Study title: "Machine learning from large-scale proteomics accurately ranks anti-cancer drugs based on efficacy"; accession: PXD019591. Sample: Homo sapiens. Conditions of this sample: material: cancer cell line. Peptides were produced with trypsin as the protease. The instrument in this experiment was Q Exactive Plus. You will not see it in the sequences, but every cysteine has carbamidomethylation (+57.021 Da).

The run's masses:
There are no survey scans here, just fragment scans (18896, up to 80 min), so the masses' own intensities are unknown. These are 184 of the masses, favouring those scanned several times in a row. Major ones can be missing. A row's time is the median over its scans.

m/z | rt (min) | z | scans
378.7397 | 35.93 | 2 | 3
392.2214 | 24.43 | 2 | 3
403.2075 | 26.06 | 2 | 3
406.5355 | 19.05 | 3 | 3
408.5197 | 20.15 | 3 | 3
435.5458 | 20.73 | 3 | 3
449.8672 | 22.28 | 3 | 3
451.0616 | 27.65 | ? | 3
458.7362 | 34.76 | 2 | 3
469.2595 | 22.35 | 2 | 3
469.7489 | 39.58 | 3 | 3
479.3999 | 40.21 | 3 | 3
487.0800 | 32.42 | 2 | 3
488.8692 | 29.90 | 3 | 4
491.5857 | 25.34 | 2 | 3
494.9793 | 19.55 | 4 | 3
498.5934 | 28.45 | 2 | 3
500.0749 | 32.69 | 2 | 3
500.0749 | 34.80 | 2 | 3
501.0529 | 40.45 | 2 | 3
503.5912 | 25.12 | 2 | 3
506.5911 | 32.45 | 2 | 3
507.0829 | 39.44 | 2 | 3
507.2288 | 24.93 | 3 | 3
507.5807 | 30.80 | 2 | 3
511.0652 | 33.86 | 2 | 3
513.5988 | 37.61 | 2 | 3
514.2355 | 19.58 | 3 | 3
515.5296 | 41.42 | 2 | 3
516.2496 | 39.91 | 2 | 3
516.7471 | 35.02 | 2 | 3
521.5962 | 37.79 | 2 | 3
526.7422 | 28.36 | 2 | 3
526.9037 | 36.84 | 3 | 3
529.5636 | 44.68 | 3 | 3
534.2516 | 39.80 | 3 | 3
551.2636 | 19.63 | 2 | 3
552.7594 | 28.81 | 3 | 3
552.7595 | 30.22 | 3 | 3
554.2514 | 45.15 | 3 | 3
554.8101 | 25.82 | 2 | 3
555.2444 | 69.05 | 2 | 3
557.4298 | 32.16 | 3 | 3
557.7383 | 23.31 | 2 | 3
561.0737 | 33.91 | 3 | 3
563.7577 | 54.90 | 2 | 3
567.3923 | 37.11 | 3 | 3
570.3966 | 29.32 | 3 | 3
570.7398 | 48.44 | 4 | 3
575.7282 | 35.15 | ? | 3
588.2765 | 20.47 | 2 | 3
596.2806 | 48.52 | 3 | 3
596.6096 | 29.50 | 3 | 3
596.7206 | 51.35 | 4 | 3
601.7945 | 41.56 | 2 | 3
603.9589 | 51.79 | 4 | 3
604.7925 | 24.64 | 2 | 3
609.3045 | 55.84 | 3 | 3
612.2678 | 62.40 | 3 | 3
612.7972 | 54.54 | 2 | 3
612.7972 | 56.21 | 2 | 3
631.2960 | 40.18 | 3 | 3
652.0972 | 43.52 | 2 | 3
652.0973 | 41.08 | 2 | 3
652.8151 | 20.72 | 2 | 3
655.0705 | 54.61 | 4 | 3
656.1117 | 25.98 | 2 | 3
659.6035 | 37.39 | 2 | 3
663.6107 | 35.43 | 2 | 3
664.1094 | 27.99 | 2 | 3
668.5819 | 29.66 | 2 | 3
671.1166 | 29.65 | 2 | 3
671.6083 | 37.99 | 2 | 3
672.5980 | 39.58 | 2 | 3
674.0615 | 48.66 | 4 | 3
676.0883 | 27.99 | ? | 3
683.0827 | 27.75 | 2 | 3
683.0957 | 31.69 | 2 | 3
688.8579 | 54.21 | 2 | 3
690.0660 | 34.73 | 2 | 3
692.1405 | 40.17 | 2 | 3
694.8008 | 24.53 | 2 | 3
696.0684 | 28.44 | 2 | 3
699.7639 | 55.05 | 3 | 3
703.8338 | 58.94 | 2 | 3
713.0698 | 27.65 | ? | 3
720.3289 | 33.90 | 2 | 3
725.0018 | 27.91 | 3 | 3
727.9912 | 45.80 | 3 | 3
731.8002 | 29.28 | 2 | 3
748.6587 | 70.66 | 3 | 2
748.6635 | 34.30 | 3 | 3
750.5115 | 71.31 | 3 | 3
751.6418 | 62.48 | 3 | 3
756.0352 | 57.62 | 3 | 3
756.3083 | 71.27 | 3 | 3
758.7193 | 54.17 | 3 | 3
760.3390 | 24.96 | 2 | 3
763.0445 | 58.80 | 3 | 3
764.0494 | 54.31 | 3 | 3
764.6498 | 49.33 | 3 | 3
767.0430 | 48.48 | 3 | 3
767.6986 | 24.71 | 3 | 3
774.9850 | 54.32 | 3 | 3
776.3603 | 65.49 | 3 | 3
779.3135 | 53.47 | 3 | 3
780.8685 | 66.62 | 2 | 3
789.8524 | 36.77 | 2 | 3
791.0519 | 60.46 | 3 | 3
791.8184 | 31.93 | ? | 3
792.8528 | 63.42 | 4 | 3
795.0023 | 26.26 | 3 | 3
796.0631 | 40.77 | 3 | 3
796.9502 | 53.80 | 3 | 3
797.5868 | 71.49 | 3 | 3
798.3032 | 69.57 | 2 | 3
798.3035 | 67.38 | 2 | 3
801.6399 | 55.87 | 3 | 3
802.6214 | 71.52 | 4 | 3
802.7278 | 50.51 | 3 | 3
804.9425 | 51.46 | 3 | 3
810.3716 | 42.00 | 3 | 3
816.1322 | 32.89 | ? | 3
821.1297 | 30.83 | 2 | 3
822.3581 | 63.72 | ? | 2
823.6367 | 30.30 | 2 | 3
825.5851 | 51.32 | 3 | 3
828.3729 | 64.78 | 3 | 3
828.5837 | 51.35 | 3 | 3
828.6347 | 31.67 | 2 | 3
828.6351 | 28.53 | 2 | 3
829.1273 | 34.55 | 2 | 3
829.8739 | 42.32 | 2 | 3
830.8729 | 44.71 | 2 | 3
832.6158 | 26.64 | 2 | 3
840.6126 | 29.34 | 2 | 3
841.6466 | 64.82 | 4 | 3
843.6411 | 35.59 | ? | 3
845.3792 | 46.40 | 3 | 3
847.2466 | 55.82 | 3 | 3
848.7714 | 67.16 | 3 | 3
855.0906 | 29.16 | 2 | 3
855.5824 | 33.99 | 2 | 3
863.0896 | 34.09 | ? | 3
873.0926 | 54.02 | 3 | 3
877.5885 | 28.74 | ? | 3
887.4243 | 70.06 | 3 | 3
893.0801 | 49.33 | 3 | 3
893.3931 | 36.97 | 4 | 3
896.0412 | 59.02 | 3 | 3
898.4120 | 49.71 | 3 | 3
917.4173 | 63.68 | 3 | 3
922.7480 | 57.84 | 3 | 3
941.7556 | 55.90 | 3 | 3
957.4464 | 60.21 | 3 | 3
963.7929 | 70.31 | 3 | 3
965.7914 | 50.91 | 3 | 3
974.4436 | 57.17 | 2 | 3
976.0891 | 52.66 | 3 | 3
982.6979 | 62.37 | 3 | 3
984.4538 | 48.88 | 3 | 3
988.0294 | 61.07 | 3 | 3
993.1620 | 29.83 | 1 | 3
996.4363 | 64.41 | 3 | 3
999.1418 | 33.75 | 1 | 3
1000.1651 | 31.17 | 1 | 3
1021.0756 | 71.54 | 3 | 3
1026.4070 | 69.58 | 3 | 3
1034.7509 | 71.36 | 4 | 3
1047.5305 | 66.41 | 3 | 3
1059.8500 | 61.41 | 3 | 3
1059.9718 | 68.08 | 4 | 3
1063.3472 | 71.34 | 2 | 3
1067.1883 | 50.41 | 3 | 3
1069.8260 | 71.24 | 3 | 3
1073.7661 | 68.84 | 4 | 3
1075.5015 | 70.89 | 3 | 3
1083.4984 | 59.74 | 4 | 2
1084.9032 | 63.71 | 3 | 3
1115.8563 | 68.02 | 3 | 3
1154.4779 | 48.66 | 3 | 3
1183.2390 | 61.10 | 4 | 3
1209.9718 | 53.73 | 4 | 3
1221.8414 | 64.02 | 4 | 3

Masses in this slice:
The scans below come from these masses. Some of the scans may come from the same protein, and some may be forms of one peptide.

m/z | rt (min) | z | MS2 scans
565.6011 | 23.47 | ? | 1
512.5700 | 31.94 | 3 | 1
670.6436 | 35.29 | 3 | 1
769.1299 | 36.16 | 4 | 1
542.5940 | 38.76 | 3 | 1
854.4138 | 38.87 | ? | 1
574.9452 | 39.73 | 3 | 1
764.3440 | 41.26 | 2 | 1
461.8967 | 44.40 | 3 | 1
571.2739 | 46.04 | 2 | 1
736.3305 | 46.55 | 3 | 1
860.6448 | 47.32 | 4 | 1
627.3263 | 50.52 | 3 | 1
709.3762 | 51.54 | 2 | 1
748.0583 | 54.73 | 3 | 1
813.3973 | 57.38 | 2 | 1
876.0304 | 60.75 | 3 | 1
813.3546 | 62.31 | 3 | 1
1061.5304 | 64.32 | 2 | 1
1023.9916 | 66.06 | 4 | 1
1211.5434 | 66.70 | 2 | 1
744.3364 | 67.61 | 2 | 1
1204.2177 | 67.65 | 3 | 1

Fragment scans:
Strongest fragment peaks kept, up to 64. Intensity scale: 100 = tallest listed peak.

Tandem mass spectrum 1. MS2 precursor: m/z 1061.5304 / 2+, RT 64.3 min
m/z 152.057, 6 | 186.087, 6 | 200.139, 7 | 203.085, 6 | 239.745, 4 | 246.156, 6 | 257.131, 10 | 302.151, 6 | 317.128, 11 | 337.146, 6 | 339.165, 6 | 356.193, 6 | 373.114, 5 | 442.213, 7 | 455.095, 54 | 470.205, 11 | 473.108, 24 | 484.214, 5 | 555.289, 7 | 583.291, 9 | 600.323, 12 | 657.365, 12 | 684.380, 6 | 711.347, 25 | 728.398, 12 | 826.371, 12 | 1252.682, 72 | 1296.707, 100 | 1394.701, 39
Peak labels: {"246.156": "y(2) +AR", "826.371": "y(8)", "1394.701": "y(13)", "302.151": "b(3) +VAM", "600.323": "b(6) +ANI", "657.365": "y(7)-H3PO4", "728.398": "y(8)-H3PO4", "1296.707": "y(13)-H3PO4", "470.205": "b(5)-NH3", "583.291": "b(6)-NH3", "711.347": "b(7)-NH3", "186.087": "int. AN", "203.085": "int. AM", "317.128": "int. MAN", "356.193": "int. NIQ"}
Sequence: VAMANIQPQMLVAGATS[Phospho]IAR
How sure: 0.55
Not ruled out: VAMANIQPQMLVAGAT[Phospho]SIAR [0.35]
Positional isomers that this scan does not fully resolve.

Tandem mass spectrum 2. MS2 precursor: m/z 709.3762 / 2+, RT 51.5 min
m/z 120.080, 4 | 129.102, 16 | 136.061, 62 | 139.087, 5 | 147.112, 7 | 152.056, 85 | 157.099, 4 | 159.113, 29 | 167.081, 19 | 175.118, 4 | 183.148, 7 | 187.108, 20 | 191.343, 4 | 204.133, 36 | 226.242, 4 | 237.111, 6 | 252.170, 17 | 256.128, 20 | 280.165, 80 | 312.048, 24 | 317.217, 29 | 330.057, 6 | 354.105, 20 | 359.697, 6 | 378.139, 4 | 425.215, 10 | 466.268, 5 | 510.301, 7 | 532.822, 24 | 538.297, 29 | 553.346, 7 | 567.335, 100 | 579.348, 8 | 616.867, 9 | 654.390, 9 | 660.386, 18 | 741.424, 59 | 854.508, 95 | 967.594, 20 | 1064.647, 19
Peak labels: {"147.112": "y(1) +K", "204.133": "y(2) +G", "317.217": "y(3) +L", "553.346": "y(5) +HV", "654.390": "y(6) +T", "741.424": "y(7) +S", "854.508": "y(8) +L", "967.594": "y(9) +L", "1064.647": "y(10) +P", "532.822": "y(10)(2+)", "187.108": "b(2) +SV", "354.105": "b(3) +S[Phospho]", "129.102": "y(1)-H2O", "567.335": "y(11)-H3PO4(2+)", "616.867": "y(12)-H3PO4(2+)", "256.128": "b(3)-H3PO4", "466.268": "b(5)-H3PO4", "579.348": "b(6)-H3PO4", "159.113": "a(2)", "660.386": "prec-H3PO4(2+)", "378.139": "int. S[Phospho]PL", "425.215": "int. STHV"}
Sequence: SVS[Phospho]PLLSTHVLGK
How sure: 0.99
Not ruled out: n/a

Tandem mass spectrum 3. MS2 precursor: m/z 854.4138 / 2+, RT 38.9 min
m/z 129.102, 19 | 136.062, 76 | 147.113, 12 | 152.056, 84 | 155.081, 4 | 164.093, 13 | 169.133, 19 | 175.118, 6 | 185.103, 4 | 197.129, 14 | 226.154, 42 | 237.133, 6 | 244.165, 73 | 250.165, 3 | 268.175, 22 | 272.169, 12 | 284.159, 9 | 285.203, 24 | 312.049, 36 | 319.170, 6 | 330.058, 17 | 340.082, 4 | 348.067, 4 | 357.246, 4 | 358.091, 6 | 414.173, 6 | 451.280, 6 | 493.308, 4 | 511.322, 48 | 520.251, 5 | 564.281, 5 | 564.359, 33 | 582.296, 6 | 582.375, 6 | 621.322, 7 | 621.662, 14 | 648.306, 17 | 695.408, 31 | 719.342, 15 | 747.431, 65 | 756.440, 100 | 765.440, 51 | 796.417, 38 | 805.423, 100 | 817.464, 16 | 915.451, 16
Peak labels: {"147.113": "y(1) +K", "244.165": "y(2) +P", "357.246": "y(3) +L", "511.322": "y(5) +PG", "695.408": "y(7) +PS", "285.203": "b(2) +KR", "582.375": "b(5) +PSL", "129.102": "y(1)-H2O", "226.154": "y(2)-H2O", "268.175": "b(2)-NH3", "451.280": "b(4)-H2O", "564.359": "b(5)-H2O", "915.451": "b(8)-H3PO4", "805.423": "prec-H3PO4(2+)"}
Sequence: KRPSLPS[Phospho]S[Phospho]PSPGLPK
How sure: 0.70
Not ruled out: KRPS[Phospho]LPSS[Phospho]PSPGLPK [0.20]; KRPS[Phospho]LPS[Phospho]SPSPGLPK [0.10]
Positional isomers that this scan does not fully resolve.

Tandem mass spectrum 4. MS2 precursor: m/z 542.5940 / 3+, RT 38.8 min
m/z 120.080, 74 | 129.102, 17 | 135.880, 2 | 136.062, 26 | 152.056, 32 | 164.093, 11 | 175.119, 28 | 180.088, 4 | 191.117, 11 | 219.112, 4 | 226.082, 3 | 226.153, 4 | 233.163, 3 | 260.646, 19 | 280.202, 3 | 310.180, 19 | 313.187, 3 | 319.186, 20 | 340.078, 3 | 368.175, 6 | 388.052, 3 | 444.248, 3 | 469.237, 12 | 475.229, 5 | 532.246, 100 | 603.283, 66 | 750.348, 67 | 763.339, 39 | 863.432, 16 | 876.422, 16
Peak labels: {"175.119": "y(1) +R", "475.229": "y(4) +GQD", "532.246": "y(5) +G", "603.283": "y(6) +A", "750.348": "y(7) +F", "863.432": "y(8) +I", "226.153": "b(2) +KP", "313.187": "b(3) +S", "763.339": "b(7)", "876.422": "b(8) +I", "469.237": "b(5)-H3PO4", "191.117": "int. FA-CO", "219.112": "int. FA", "120.080": "imm. F"}
Sequence: KPSSS[Phospho]PVIFAGGQDR
How sure: 0.65
Not ruled out: KPSS[Phospho]SPVIFAGGQDR [0.30]
Positional isomers that this scan does not fully resolve.

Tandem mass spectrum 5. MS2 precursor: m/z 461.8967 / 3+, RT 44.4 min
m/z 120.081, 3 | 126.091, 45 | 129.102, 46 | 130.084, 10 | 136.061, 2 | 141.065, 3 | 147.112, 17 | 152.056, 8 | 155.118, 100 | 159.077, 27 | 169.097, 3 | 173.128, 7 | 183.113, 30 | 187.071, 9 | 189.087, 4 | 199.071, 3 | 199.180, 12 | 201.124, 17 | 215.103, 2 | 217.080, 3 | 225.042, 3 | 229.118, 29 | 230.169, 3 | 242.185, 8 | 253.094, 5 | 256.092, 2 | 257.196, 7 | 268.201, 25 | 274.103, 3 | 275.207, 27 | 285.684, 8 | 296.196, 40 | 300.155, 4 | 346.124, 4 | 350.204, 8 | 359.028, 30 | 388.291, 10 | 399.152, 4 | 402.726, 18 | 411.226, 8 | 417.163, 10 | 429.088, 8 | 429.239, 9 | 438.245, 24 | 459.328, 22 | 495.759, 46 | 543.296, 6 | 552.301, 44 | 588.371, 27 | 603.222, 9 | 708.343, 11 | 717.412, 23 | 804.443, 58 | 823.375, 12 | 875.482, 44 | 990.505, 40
Peak labels: {"147.112": "y(1) +K", "275.207": "y(2) +K", "388.291": "y(3) +I", "459.328": "y(4) +A", "230.169": "y(4)(2+)", "588.371": "y(5) +E", "717.412": "y(6) +E", "804.443": "y(7) +S", "402.726": "y(7)(2+)", "875.482": "y(8) +A", "438.245": "y(8)(2+)", "990.505": "y(9) +D", "495.759": "y(9)(2+)", "552.301": "y(10)(2+) +L", "129.102": "y(1)-H2O", "130.084": "y(1)-NH3", "257.196": "y(2)-H2O", "285.684": "y(5)-H2O(2+)", "350.204": "y(6)-H2O(2+)", "543.296": "y(10)-H2O(2+)", "183.113": "b(2)-H3PO4", "296.196": "b(3)-H3PO4", "411.226": "b(4)-H3PO4", "253.094": "a(2)", "429.239": "prec-H3PO4(3+)", "141.065": "int. AS-H2O", "159.077": "int. AS", "187.071": "int. DA", "189.087": "int. SE-CO", "199.071": "int. SE-H2O", "201.124": "int. LD-CO", "217.080": "int. SE", "229.118": "int. LD", "242.185": "int. IK", "256.092": "int. DAS-H2O", "274.103": "int. DAS", "300.155": "int. LDA", "346.124": "int. SEE", "417.163": "int. ASEE"}
Sequence: S[Phospho]LLDASEEAIKK
How sure: 0.99
Not ruled out: n/a

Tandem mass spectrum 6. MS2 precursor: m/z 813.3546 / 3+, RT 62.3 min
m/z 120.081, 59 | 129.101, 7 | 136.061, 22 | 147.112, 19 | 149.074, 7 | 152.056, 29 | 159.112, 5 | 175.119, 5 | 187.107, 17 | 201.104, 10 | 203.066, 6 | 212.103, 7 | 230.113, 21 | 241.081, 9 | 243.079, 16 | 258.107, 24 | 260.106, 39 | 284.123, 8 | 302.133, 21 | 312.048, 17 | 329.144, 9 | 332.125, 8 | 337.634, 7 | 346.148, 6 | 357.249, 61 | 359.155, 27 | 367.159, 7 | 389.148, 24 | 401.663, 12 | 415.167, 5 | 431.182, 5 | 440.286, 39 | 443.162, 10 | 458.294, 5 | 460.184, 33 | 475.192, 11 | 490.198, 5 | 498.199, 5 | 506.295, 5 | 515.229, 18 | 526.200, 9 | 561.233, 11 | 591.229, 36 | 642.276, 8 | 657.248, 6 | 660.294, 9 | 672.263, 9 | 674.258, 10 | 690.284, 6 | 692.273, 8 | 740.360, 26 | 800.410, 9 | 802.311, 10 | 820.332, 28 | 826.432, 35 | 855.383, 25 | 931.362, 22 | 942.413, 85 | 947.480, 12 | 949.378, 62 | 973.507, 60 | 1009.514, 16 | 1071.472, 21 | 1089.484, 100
Peak labels: {"147.112": "y(1) +K", "357.249": "y(3) +PI", "740.360": "y(6) +TTT[Phospho]", "855.383": "y(7) +D", "942.413": "y(8) +S", "1089.484": "y(9) +F", "260.106": "b(2) +MQ", "389.148": "b(3) +E", "460.184": "b(4) +A", "591.229": "b(5) +M", "692.273": "b(6) +T", "820.332": "b(7) +Q", "949.378": "b(8) +E", "129.101": "y(1)-H2O", "440.286": "y(4)-H3PO4", "1071.472": "y(9)-H2O", "243.079": "b(2)-NH3", "443.162": "b(4)-NH3", "674.258": "b(6)-H2O", "931.362": "b(8)-H2O", "159.112": "int. VS-CO", "187.107": "int. VS", "203.066": "int. SD", "212.103": "int. TQ-H2O", "230.113": "int. TQ", "258.107": "int. QE", "284.123": "int. VSD-H2O", "302.133": "int. VSD", "329.144": "int. QEA", "332.125": "int. EAM", "359.155": "int. TQE", "490.198": "int. MTQE", "120.081": "imm. F"}
Sequence: MQEAMTQEVSDVFSDTTT[Phospho]PIK
How sure: 0.80
Not ruled out: MQEAMTQEVSDVFSDT[Phospho]TTPIK [0.10]; MQEAMTQEVSDVFSDTT[Phospho]TPIK [0.05]
Positional isomers that this scan does not fully resolve.

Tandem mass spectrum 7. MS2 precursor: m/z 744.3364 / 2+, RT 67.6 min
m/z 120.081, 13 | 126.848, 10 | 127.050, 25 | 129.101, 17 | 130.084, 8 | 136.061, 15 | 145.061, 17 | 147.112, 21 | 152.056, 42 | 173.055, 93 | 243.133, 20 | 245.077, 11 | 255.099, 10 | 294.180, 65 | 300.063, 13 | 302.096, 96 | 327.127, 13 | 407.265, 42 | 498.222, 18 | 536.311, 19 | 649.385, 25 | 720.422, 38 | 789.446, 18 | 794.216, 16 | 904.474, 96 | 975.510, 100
Peak labels: {"147.112": "y(1) +K", "294.180": "y(2) +F", "407.265": "y(3) +I", "536.311": "y(4) +E", "649.385": "y(5) +L", "720.422": "y(6) +A", "173.055": "b(2) +GD", "302.096": "b(3) +E", "129.101": "y(1)-H2O", "130.084": "y(1)-NH3", "789.446": "y(7)-H3PO4", "904.474": "y(8)-H3PO4", "975.510": "y(9)-H3PO4", "145.061": "a(2)", "243.133": "int. EL", "245.077": "int. DE", "120.081": "imm. F"}
Sequence: GDELADS[Phospho]ALEIFK
How sure: 0.99
Not ruled out: n/a

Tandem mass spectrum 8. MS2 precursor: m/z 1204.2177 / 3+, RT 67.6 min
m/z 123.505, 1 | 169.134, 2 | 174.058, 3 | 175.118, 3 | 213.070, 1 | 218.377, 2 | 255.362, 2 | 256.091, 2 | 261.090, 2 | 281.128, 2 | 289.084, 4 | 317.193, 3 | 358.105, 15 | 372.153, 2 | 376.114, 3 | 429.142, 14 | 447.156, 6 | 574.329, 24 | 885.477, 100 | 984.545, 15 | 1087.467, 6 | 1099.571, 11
Peak labels: {"175.118": "y(1) +R", "317.193": "y(3) +AA", "574.329": "y(6) +TGV", "885.477": "y(9) +PVD", "984.545": "y(10) +V", "1099.571": "y(11) +D", "174.058": "b(1) +[Acetyl]-M", "289.084": "b(2) +D", "376.114": "b(3) +S", "447.156": "b(4) +A", "1087.467": "b(10)", "358.105": "b(3)-H2O", "429.142": "b(4)-H2O", "261.090": "a(2)", "372.153": "int. AGQD"}
Sequence: [Acetyl]-MDSAGQDINLNS[Phospho]PNKGLLSDSMTDVPVDTGVAAR
How sure: 0.50
Not ruled out: [Acetyl]-MDSAGQDINLNSPNKGLLSDS[Phospho]MTDVPVDTGVAAR [0.20]; [Acetyl]-MDSAGQDINLNSPNKGLLS[Phospho]DSMTDVPVDTGVAAR [0.15]
Positional isomers that this scan does not fully resolve.

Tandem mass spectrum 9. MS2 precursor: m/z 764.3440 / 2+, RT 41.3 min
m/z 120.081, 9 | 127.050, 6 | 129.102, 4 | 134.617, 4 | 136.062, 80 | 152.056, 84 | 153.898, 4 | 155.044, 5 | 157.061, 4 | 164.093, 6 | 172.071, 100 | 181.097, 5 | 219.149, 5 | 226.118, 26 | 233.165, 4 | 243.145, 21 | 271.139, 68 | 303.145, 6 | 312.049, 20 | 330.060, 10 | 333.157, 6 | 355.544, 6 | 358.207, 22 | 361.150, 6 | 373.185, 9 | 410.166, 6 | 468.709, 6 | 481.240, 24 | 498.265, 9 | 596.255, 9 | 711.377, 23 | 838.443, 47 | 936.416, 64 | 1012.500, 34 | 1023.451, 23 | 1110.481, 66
Peak labels: {"358.207": "y(3) +PNK", "936.416": "y(9)", "468.709": "y(9)(2+)", "1023.451": "y(10) +S", "1110.481": "y(11) +S", "172.071": "b(2) +GN", "271.139": "b(3) +V", "129.102": "y(1)-H2O", "498.265": "y(5)-H3PO4", "361.150": "y(7)-NH3(2+)", "838.443": "y(9)-H3PO4", "1012.500": "y(11)-H3PO4", "155.044": "b(2)-NH3", "243.145": "a(3)", "120.081": "imm. F"}
Sequence: GNVFSSPTAAGT[Phospho]PNK
How sure: 0.95
Not ruled out: n/a

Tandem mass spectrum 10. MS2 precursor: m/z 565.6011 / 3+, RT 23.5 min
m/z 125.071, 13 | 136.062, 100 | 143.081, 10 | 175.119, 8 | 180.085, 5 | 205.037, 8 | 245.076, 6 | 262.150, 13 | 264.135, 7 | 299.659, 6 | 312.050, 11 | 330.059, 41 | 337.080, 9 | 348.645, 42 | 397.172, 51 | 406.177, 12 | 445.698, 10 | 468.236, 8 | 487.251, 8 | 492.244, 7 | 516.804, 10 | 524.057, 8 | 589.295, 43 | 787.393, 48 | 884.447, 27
Peak labels: {"175.119": "y(1) +R", "262.150": "y(2) +S", "492.244": "y(4) +TE", "589.295": "y(5) +P", "787.393": "y(7) +PT", "884.447": "y(8) +P", "406.177": "b(7)(2+)", "125.071": "b(2)-NH3(2+)", "348.645": "b(6)-H2O(2+)", "397.172": "b(7)-H2O(2+)", "445.698": "b(8)-H2O(2+)"}
Sequence: KHSPS[Phospho]PPPPTPTESR
How sure: 0.50
Not ruled out: KHS[Phospho]PSPPPPTPTESR [0.40]
Positional isomers that this scan does not fully resolve.

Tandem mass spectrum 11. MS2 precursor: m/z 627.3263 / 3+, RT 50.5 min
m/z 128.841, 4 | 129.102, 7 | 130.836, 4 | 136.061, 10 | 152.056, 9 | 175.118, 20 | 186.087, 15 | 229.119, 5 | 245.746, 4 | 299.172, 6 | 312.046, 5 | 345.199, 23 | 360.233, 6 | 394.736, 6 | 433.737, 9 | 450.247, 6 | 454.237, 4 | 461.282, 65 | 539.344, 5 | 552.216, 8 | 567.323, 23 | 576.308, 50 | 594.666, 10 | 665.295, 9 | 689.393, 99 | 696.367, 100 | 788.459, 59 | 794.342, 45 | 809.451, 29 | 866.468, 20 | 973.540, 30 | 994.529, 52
Peak labels: {"175.118": "y(1) +R", "360.233": "y(3) +GK", "461.282": "y(4) +T", "576.308": "y(5) +D", "689.393": "y(6) +L", "345.199": "y(6)(2+)", "788.459": "y(7) +V", "394.736": "y(7)(2+)", "973.540": "y(9) +GQ", "552.216": "b(4)", "665.295": "b(5) +L", "794.342": "b(6) +E", "450.247": "y(8)-NH3(2+)", "454.237": "b(4)-H3PO4", "567.323": "b(5)-H3PO4", "696.367": "b(6)-H3PO4", "809.451": "b(7)-H3PO4", "866.468": "b(8)-H3PO4", "433.737": "b(8)-H3PO4(2+)", "994.529": "b(9)-H3PO4", "594.666": "prec-H3PO4(3+)", "186.087": "int. GQ", "229.119": "int. EV", "299.172": "int. LGQ"}
Sequence: S[Phospho]REVLELGQVLDTGKR
How sure: 0.99
Not ruled out: n/a

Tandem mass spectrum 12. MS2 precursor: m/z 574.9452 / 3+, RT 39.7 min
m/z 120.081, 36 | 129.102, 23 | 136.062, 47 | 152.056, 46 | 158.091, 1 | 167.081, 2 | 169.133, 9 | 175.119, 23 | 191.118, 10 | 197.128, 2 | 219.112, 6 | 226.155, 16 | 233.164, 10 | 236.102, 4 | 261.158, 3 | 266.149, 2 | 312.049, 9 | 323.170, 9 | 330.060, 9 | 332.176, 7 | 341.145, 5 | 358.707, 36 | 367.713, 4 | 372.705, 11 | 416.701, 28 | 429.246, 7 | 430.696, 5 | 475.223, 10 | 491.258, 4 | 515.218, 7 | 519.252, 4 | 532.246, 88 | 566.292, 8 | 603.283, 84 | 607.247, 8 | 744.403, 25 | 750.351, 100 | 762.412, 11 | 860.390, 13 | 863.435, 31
Peak labels: {"175.119": "y(1) +R", "475.223": "y(4) +GQD", "532.246": "y(5) +G", "603.283": "y(6) +A", "750.351": "y(7) +F", "863.435": "y(8) +I", "226.155": "b(2) +PK", "860.390": "b(8)", "430.696": "b(8)(2+)", "158.091": "y(1)-NH3", "515.218": "y(5)-NH3", "566.292": "b(6)-H3PO4", "332.176": "b(7)-H3PO4(2+)", "762.412": "b(8)-H3PO4", "169.133": "int. PV-CO", "191.118": "int. FA-CO", "197.128": "int. PV", "219.112": "int. FA", "233.164": "int. IF-CO", "261.158": "int. IF", "120.081": "imm. F"}
Sequence: PKPSSS[Phospho]PVIFAGGQDR
How sure: 0.60
Not ruled out: PKPSS[Phospho]SPVIFAGGQDR [0.20]; PKPS[Phospho]SSPVIFAGGQDR [0.15]
Positional isomers that this scan does not fully resolve.

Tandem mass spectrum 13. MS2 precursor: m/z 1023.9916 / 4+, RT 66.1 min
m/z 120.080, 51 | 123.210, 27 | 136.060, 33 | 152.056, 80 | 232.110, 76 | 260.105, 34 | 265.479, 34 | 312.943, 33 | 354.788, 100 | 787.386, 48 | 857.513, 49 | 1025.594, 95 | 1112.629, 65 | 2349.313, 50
Peak labels: {"857.513": "y(8)", "1025.594": "y(10) +PA", "1112.629": "y(11) +S", "260.105": "b(2) +CV", "232.110": "a(2)", "120.080": "imm. F"}
Sequence: CVEFSSVDNIVQHS[Phospho]PQLSSPIIS[Phospho]PAQSPAPAQLSTLK
How sure: 0.10
Not ruled out: CVEFSSVDNIVQHSPQLSS[Phospho]PIIS[Phospho]PAQSPAPAQLSTLK [0.10]; CVEFSSVDNIVQHS[Phospho]PQLSS[Phospho]PIISPAQSPAPAQLSTLK [0.10]
Positional isomers that this scan does not fully resolve.

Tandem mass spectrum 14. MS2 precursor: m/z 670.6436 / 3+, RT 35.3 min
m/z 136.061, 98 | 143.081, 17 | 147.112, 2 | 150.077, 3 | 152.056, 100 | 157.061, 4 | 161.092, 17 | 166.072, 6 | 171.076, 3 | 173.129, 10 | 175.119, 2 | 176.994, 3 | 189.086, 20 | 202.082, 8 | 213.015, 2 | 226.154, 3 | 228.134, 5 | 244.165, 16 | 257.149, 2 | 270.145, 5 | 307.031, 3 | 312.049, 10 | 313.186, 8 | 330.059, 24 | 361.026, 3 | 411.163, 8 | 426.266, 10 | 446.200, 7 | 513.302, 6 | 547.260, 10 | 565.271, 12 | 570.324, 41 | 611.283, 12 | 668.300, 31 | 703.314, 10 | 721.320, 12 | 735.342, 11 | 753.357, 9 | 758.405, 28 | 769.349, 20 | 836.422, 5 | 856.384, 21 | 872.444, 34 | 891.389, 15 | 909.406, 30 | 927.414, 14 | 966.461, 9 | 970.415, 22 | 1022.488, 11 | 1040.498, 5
Peak labels: {"147.112": "y(1) +K", "244.165": "y(2) +P", "411.163": "y(3) +S[Phospho]", "611.283": "y(5) +SL", "668.300": "y(6) +G", "769.349": "y(7) +T", "856.384": "y(8) +S", "970.415": "y(9) +N", "189.086": "b(2) +ST", "753.357": "b(8)", "927.414": "b(10) +SS", "1040.498": "b(11) +L", "226.154": "y(2)-H2O", "313.186": "y(3)-H3PO4", "426.266": "y(4)-H3PO4", "513.302": "y(5)-H3PO4", "570.324": "y(6)-H3PO4", "758.405": "y(8)-H3PO4", "872.444": "y(9)-H3PO4", "171.076": "b(2)-H2O", "735.342": "b(8)-H2O", "909.406": "b(10)-H2O", "1022.488": "b(11)-H2O", "161.092": "a(2)", "202.082": "int. NS", "228.134": "int. LN", "565.271": "int. PSHGSV"}
Sequence: STPSHGSVSSLNSTGSLS[Phospho]PK
How sure: 0.99
Not ruled out: n/a

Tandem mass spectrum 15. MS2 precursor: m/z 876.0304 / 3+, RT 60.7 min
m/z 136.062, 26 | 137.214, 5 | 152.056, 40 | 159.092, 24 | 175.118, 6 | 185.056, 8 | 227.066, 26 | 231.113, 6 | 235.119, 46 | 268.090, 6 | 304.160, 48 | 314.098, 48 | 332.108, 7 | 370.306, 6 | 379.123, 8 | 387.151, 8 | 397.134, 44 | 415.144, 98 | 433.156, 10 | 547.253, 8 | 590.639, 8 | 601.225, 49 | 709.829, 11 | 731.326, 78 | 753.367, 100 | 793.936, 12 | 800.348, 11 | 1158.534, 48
Peak labels: {"175.118": "y(1) +R", "304.160": "y(2) +E", "731.326": "y(6)", "332.108": "b(3) +[Acetyl]-SDS", "433.156": "b(4) +T", "800.348": "y(7)-H3PO4", "1158.534": "y(11)-H3PO4", "753.367": "y(14)-H3PO4(2+)", "227.066": "b(2)-H2O", "314.098": "b(3)-H2O", "415.144": "b(4)-H2O", "601.225": "b(5)-H2O", "235.119": "int. PH", "159.092": "imm. W"}
Sequence: [Acetyl]-SDSTWMSADPHLASSLS[Phospho]PSQDER
How sure: 0.80
Not ruled out: [Acetyl]-SDSTWMSADPHLASS[Phospho]LSPSQDER [0.05]
Positional isomers that this scan does not fully resolve.

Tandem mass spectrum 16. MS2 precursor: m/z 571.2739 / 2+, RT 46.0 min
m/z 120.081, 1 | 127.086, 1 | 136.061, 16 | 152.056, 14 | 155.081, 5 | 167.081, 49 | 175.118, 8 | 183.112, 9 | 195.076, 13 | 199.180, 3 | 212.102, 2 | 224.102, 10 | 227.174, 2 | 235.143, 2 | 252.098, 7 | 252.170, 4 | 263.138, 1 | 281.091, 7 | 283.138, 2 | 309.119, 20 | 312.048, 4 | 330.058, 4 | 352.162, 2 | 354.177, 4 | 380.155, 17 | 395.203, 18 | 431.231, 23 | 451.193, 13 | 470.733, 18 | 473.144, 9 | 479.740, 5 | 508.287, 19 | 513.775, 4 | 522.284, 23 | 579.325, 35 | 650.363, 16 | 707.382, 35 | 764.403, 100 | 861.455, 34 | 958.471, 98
Peak labels: {"175.118": "y(1) +R", "395.203": "y(3) +GY", "508.287": "y(4) +L", "579.325": "y(5) +A", "650.363": "y(6) +A", "707.382": "y(7) +G", "764.403": "y(8) +G", "861.455": "y(9) +P", "431.231": "y(9)(2+)", "281.091": "b(2) +LS[Phospho]", "183.112": "b(2)-H3PO4", "522.284": "prec-H3PO4(2+)", "127.086": "int. PG-CO", "155.081": "int. PG", "212.102": "int. PGG", "283.138": "int. PGGA", "354.177": "int. PGGAA"}
Sequence: LS[Phospho]PGGAALGYR
How sure: 0.99
Not ruled out: n/a

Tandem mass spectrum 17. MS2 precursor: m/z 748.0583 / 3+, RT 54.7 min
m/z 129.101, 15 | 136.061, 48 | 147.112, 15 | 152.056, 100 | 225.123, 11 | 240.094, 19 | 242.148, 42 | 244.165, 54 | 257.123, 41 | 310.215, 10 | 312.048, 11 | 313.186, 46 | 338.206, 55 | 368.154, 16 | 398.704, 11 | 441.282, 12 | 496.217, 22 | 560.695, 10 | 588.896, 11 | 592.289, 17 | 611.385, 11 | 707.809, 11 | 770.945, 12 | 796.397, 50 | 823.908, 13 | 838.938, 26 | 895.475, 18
Peak labels: {"147.112": "y(1) +K", "244.165": "y(2) +P", "796.397": "y(7)", "398.704": "y(7)(2+)", "895.475": "y(8) +V", "225.123": "b(2) +[Gln->pyro-Glu]-QL", "338.206": "b(3) +L", "129.101": "y(1)-H2O", "313.186": "y(3)-H3PO4", "441.282": "y(4)-H3PO4", "611.385": "y(6)-H3PO4", "823.908": "y(14)-NH3(2+)", "310.215": "a(3)", "242.148": "int. LQ", "257.123": "int. QQ"}
Sequence: [Gln->pyro-Glu]-QLLLQQQQQQQVSGLKS[Phospho]PK
How sure: 0.99
Not ruled out: n/a

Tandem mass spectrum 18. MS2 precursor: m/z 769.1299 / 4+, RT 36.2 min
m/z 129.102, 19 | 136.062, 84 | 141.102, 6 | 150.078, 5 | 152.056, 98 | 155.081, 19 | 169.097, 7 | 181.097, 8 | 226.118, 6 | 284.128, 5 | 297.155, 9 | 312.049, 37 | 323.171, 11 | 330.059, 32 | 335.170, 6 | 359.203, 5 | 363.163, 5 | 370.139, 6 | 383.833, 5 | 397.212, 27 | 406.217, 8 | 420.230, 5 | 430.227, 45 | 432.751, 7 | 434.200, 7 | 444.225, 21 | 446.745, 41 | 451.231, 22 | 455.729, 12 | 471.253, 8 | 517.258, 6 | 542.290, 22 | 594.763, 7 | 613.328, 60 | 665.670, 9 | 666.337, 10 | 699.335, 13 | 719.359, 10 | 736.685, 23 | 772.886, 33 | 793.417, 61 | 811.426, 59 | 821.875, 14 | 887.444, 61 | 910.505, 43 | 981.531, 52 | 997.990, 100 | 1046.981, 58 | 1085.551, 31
Peak labels: {"430.227": "y(4)", "517.258": "y(5) +S", "719.359": "y(7) +TT", "887.444": "y(9) +PA", "444.225": "y(9)(2+)", "1085.551": "y(11) +PT", "821.875": "y(16)(2+)", "1046.981": "y(21)(2+)", "471.253": "b(5)", "542.290": "b(6) +A", "613.328": "b(7) +A", "811.426": "b(9) +PT", "406.217": "b(9)(2+)", "981.531": "b(11) +VA", "793.417": "b(18)(2+)", "129.102": "y(1)-H2O", "772.886": "y(16)-H3PO4(2+)", "997.990": "y(21)-H3PO4(2+)", "397.212": "b(9)-H2O(2+)", "446.745": "b(10)-H2O(2+)", "141.102": "int. AP-CO", "155.081": "int. PG", "169.097": "int. AP", "226.118": "int. QP", "297.155": "int. PAQ", "323.171": "int. APGP", "451.231": "int. PGPAQ"}
Sequence: KAEAAAAPTVAPGPAQPGHVS[Phospho]PTPATTSPGEK
How sure: 0.90
Not ruled out: n/a

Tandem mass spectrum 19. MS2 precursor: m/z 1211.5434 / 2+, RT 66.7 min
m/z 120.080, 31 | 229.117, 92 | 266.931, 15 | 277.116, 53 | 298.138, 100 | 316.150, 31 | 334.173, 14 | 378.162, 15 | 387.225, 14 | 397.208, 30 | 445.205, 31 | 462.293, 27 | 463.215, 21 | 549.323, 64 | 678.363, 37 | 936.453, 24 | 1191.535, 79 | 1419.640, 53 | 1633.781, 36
Peak labels: {"462.293": "y(4)", "549.323": "y(5) +S", "678.363": "y(6) +E", "936.453": "y(8) +EE", "229.117": "b(2) +VE", "316.150": "b(3) +S", "1191.535": "y(11)-H3PO4", "1419.640": "y(13)-H3PO4", "1633.781": "y(15)-H3PO4", "298.138": "b(3)-H2O", "397.208": "b(4)-H2O", "277.116": "int. FE", "334.173": "int. SVF", "378.162": "int. FET", "463.215": "int. ESVF", "120.080": "imm. F"}
Sequence: VESVFETLVEDS[Phospho]AEEESTLTK
How sure: 0.90
Not ruled out: n/a

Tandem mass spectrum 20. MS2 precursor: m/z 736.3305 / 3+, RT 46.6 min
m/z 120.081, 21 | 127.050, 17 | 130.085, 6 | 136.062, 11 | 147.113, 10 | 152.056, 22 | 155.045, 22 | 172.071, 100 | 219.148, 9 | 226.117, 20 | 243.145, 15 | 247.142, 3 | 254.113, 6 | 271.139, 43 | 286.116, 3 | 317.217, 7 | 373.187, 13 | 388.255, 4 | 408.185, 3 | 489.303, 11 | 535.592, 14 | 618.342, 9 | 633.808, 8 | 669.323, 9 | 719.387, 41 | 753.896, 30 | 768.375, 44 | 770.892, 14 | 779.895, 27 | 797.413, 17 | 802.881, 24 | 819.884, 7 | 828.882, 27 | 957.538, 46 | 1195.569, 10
Peak labels: {"147.113": "y(1) +K", "317.217": "y(3) +GL", "388.255": "y(4) +A", "489.303": "y(5) +T", "618.342": "y(6) +E", "957.538": "y(9) +PNK", "1195.569": "y(11) +GT[Phospho]", "633.808": "y(12)(2+) +A", "669.323": "y(13)(2+) +A", "768.375": "y(15)(2+) +PT", "172.071": "b(2) +GN", "271.139": "b(3) +V", "130.085": "y(1)-NH3", "719.387": "y(15)-H3PO4(2+)", "802.881": "y(16)-H3PO4(2+)", "155.045": "b(2)-NH3", "254.113": "b(3)-NH3", "243.145": "a(3)", "219.148": "int. VF-CO", "247.142": "int. VF", "120.081": "imm. F"}
Sequence: GNVFSS[Phospho]PTAAGT[Phospho]PNKETAGLK
How sure: 0.95
Not ruled out: n/a

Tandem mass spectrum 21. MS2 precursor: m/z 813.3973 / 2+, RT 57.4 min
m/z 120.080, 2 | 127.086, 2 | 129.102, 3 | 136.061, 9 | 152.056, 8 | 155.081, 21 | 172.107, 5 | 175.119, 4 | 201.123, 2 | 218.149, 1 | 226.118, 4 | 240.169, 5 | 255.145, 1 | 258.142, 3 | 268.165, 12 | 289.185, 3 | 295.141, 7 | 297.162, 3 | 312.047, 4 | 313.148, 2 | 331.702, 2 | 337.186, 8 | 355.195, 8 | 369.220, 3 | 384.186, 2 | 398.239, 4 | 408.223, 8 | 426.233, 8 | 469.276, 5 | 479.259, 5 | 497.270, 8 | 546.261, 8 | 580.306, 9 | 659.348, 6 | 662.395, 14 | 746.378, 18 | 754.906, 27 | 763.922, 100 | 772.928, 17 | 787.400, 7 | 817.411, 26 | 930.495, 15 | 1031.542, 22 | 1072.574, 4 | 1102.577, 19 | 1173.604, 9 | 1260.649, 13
Peak labels: {"175.119": "y(1) +R", "155.081": "b(2) +PG", "268.165": "b(3) +L", "355.195": "b(4) +S", "426.233": "b(5) +A", "497.270": "b(6) +A", "546.261": "y(6)-H3PO4", "659.348": "y(7)-H3PO4", "746.378": "y(8)-H3PO4", "817.411": "y(9)-H3PO4", "930.495": "y(10)-H3PO4", "1031.542": "y(11)-H3PO4", "1102.577": "y(12)-H3PO4", "1260.649": "y(14)-H3PO4", "337.186": "b(4)-H2O", "408.223": "b(5)-H2O", "479.259": "b(6)-H2O", "580.306": "b(7)-H2O", "127.086": "a(2)", "240.169": "a(3)", "398.239": "a(5)", "469.276": "a(6)", "201.123": "int. LS", "258.142": "int. GLS"}
Sequence: PGLSAATLASLGGTSS[Phospho]R
How sure: 0.40
Not ruled out: PGLSAATLASLGGTS[Phospho]SR [0.35]; PGLSAATLASLGGT[Phospho]SSR [0.20]
Positional isomers that this scan does not fully resolve.

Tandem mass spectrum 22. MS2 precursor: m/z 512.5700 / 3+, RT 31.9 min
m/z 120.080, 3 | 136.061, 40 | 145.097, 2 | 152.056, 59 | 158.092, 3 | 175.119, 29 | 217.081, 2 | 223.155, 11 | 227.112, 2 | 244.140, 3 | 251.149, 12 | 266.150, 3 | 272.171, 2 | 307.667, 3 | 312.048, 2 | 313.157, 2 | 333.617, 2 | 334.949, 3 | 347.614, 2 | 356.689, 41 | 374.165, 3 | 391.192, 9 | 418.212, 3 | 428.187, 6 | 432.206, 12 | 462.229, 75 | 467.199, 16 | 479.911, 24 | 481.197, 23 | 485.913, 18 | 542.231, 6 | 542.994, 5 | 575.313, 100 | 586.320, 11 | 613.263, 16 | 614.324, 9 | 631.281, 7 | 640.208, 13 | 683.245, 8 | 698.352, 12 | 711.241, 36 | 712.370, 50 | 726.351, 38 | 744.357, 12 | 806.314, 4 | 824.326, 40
Peak labels: {"175.119": "y(1) +R", "391.192": "y(3) +SE", "462.229": "y(4) +A", "575.313": "y(5) +L", "712.370": "y(6) +H", "356.689": "y(6)(2+)", "244.140": "b(2) +SR", "640.208": "b(5) +S[Phospho]DN", "711.241": "b(6) +A", "824.326": "b(7) +L", "481.197": "b(8)(2+) +H", "158.092": "y(1)-NH3", "374.165": "y(3)-NH3", "227.112": "b(2)-NH3", "313.157": "b(3)-H3PO4", "428.187": "b(4)-H3PO4", "542.231": "b(5)-H3PO4", "613.263": "b(6)-H3PO4", "347.614": "b(6)-NH3(2+)", "726.351": "b(7)-H3PO4", "806.314": "b(7)-H2O", "432.206": "b(8)-H3PO4(2+)", "683.245": "a(6)", "479.911": "prec-H3PO4(3+)", "217.081": "int. SE", "223.155": "int. LH-CO", "251.149": "int. LH"}
Sequence: SRS[Phospho]DNALHLASER
How sure: 0.98
Not ruled out: n/a

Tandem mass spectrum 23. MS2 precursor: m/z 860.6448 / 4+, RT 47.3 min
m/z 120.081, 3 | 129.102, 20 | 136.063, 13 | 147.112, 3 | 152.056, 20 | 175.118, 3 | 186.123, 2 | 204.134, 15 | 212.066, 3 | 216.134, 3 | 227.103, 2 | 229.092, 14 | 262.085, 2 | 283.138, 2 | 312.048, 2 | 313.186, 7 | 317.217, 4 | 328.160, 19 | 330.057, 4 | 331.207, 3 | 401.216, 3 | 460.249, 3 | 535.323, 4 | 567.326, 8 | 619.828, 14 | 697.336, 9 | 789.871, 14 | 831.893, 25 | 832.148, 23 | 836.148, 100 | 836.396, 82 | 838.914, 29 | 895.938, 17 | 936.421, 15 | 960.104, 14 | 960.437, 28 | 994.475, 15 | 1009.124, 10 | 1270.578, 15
Peak labels: {"147.112": "y(1) +K", "204.134": "y(2) +G", "317.217": "y(3) +L", "535.323": "y(5) +AF", "401.216": "y(7)(2+) +HE", "567.326": "b(5)", "619.828": "b(11)(2+)", "838.914": "b(15)(2+)", "895.938": "b(16)(2+) +N", "129.102": "y(1)-H2O", "186.123": "y(2)-H2O", "994.475": "b(18)-H3PO4(2+)", "836.148": "prec-H3PO4(4+)", "120.081": "imm. F", "836.396": "prec-H3PO4(4+) M+1"}
Sequence: VVRPDSELGERPPEDNQS[Phospho]FQYDHEAFLGK
How sure: 0.80
Not ruled out: VVRPDSELGERPPEDNQSFQY[Phospho]DHEAFLGK [0.05]
Positional isomers that this scan does not fully resolve.

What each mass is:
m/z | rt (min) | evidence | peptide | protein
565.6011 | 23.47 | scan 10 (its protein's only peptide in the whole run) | KHSPS[Phospho]PPPPTPTESR (site uncertain) | SMARCC1 (rests on one peptide)
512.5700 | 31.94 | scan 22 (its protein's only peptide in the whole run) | SRS[Phospho]DNALHLASER | PRICKLE2 (rests on one peptide)
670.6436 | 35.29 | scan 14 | STPSHGSVSSLNSTGSLS[Phospho]PK | EPS15L1
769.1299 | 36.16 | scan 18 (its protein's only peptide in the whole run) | KAEAAAAPTVAPGPAQPGHVS[Phospho]PTPATTSPGEK | NUMBL (rests on one peptide)
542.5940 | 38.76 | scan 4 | KPSSS[Phospho]PVIFAGGQDR (site uncertain) | PCBP2
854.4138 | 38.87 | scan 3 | KRPSLPS[Phospho]S[Phospho]PSPGLPK (site uncertain) | TGFB1I1
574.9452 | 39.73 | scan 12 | PKPSSS[Phospho]PVIFAGGQDR (site uncertain) | PCBP2
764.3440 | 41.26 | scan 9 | GNVFSSPTAAGT[Phospho]PNK | CALD1 (or a close relative)
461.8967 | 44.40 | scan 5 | S[Phospho]LLDASEEAIKK | VCL
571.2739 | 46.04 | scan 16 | LS[Phospho]PGGAALGYR | RBM15
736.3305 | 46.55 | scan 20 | GNVFSS[Phospho]PTAAGT[Phospho]PNKETAGLK | CALD1 (or a close relative)
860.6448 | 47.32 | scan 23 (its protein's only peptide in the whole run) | VVRPDSELGERPPEDNQS[Phospho]FQYDHEAFLGK (site uncertain) | RCN1 (rests on one peptide)
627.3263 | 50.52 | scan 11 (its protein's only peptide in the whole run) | S[Phospho]REVLELGQVLDTGKR | CNPY4 (rests on one peptide)
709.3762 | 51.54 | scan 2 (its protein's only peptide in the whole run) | SVS[Phospho]PLLSTHVLGK | MSANTD3 (rests on one peptide)
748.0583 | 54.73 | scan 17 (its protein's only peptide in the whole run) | [Gln->pyro-Glu]-QLLLQQQQQQQVSGLKS[Phospho]PK | FOXP1 (rests on one peptide)
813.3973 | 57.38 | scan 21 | PGLSAATLASLGGTSS[Phospho]R (site uncertain) | LRRFIP1
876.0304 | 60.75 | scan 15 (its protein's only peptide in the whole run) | [Acetyl]-SDSTWMSADPHLASSLS[Phospho]PSQDER (site uncertain) | NOL4L (rests on one peptide)
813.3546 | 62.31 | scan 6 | MQEAMTQEVSDVFSDTTT[Phospho]PIK (site uncertain) | VCL
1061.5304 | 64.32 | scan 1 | VAMANIQPQMLVAGATS[Phospho]IAR (site uncertain) | VCL
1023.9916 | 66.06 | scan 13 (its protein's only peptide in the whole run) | CVEFSSVDNIVQHS[Phospho]PQLSSPIIS[Phospho]PAQSPAPAQLSTLK (only a guess) | R3HDM1, if the peptide is right (rests on one peptide)
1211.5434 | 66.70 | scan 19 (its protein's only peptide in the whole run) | VESVFETLVEDS[Phospho]AEEESTLTK | HYOU1 (rests on one peptide)
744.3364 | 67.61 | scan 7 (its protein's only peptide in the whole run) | GDELADS[Phospho]ALEIFK | TGFBI (rests on one peptide)
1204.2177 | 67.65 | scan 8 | [Acetyl]-MDSAGQDINLNS[Phospho]PNKGLLSDSMTDVPVDTGVAAR (site uncertain) | TPD52L2

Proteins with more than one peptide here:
- Scans 1, 5 and 6: 3 peptides of Vinculin (VCL, P18206). These scans cover residues 587-607, 721-732 and 739-758 of its 1134 residues.
- Scans 4 and 12: 2 peptides of Poly(rC)-binding protein 2 (PCBP2, Q15366). These scans cover residues 184-199 of its 365 residues.
- Scans 9 and 20: 2 peptides of Isoform 4 of Caldesmon (CALD1, Q05682-4). These scans cover residues 464-484 of its 538 residues. Each could also come from a close relative.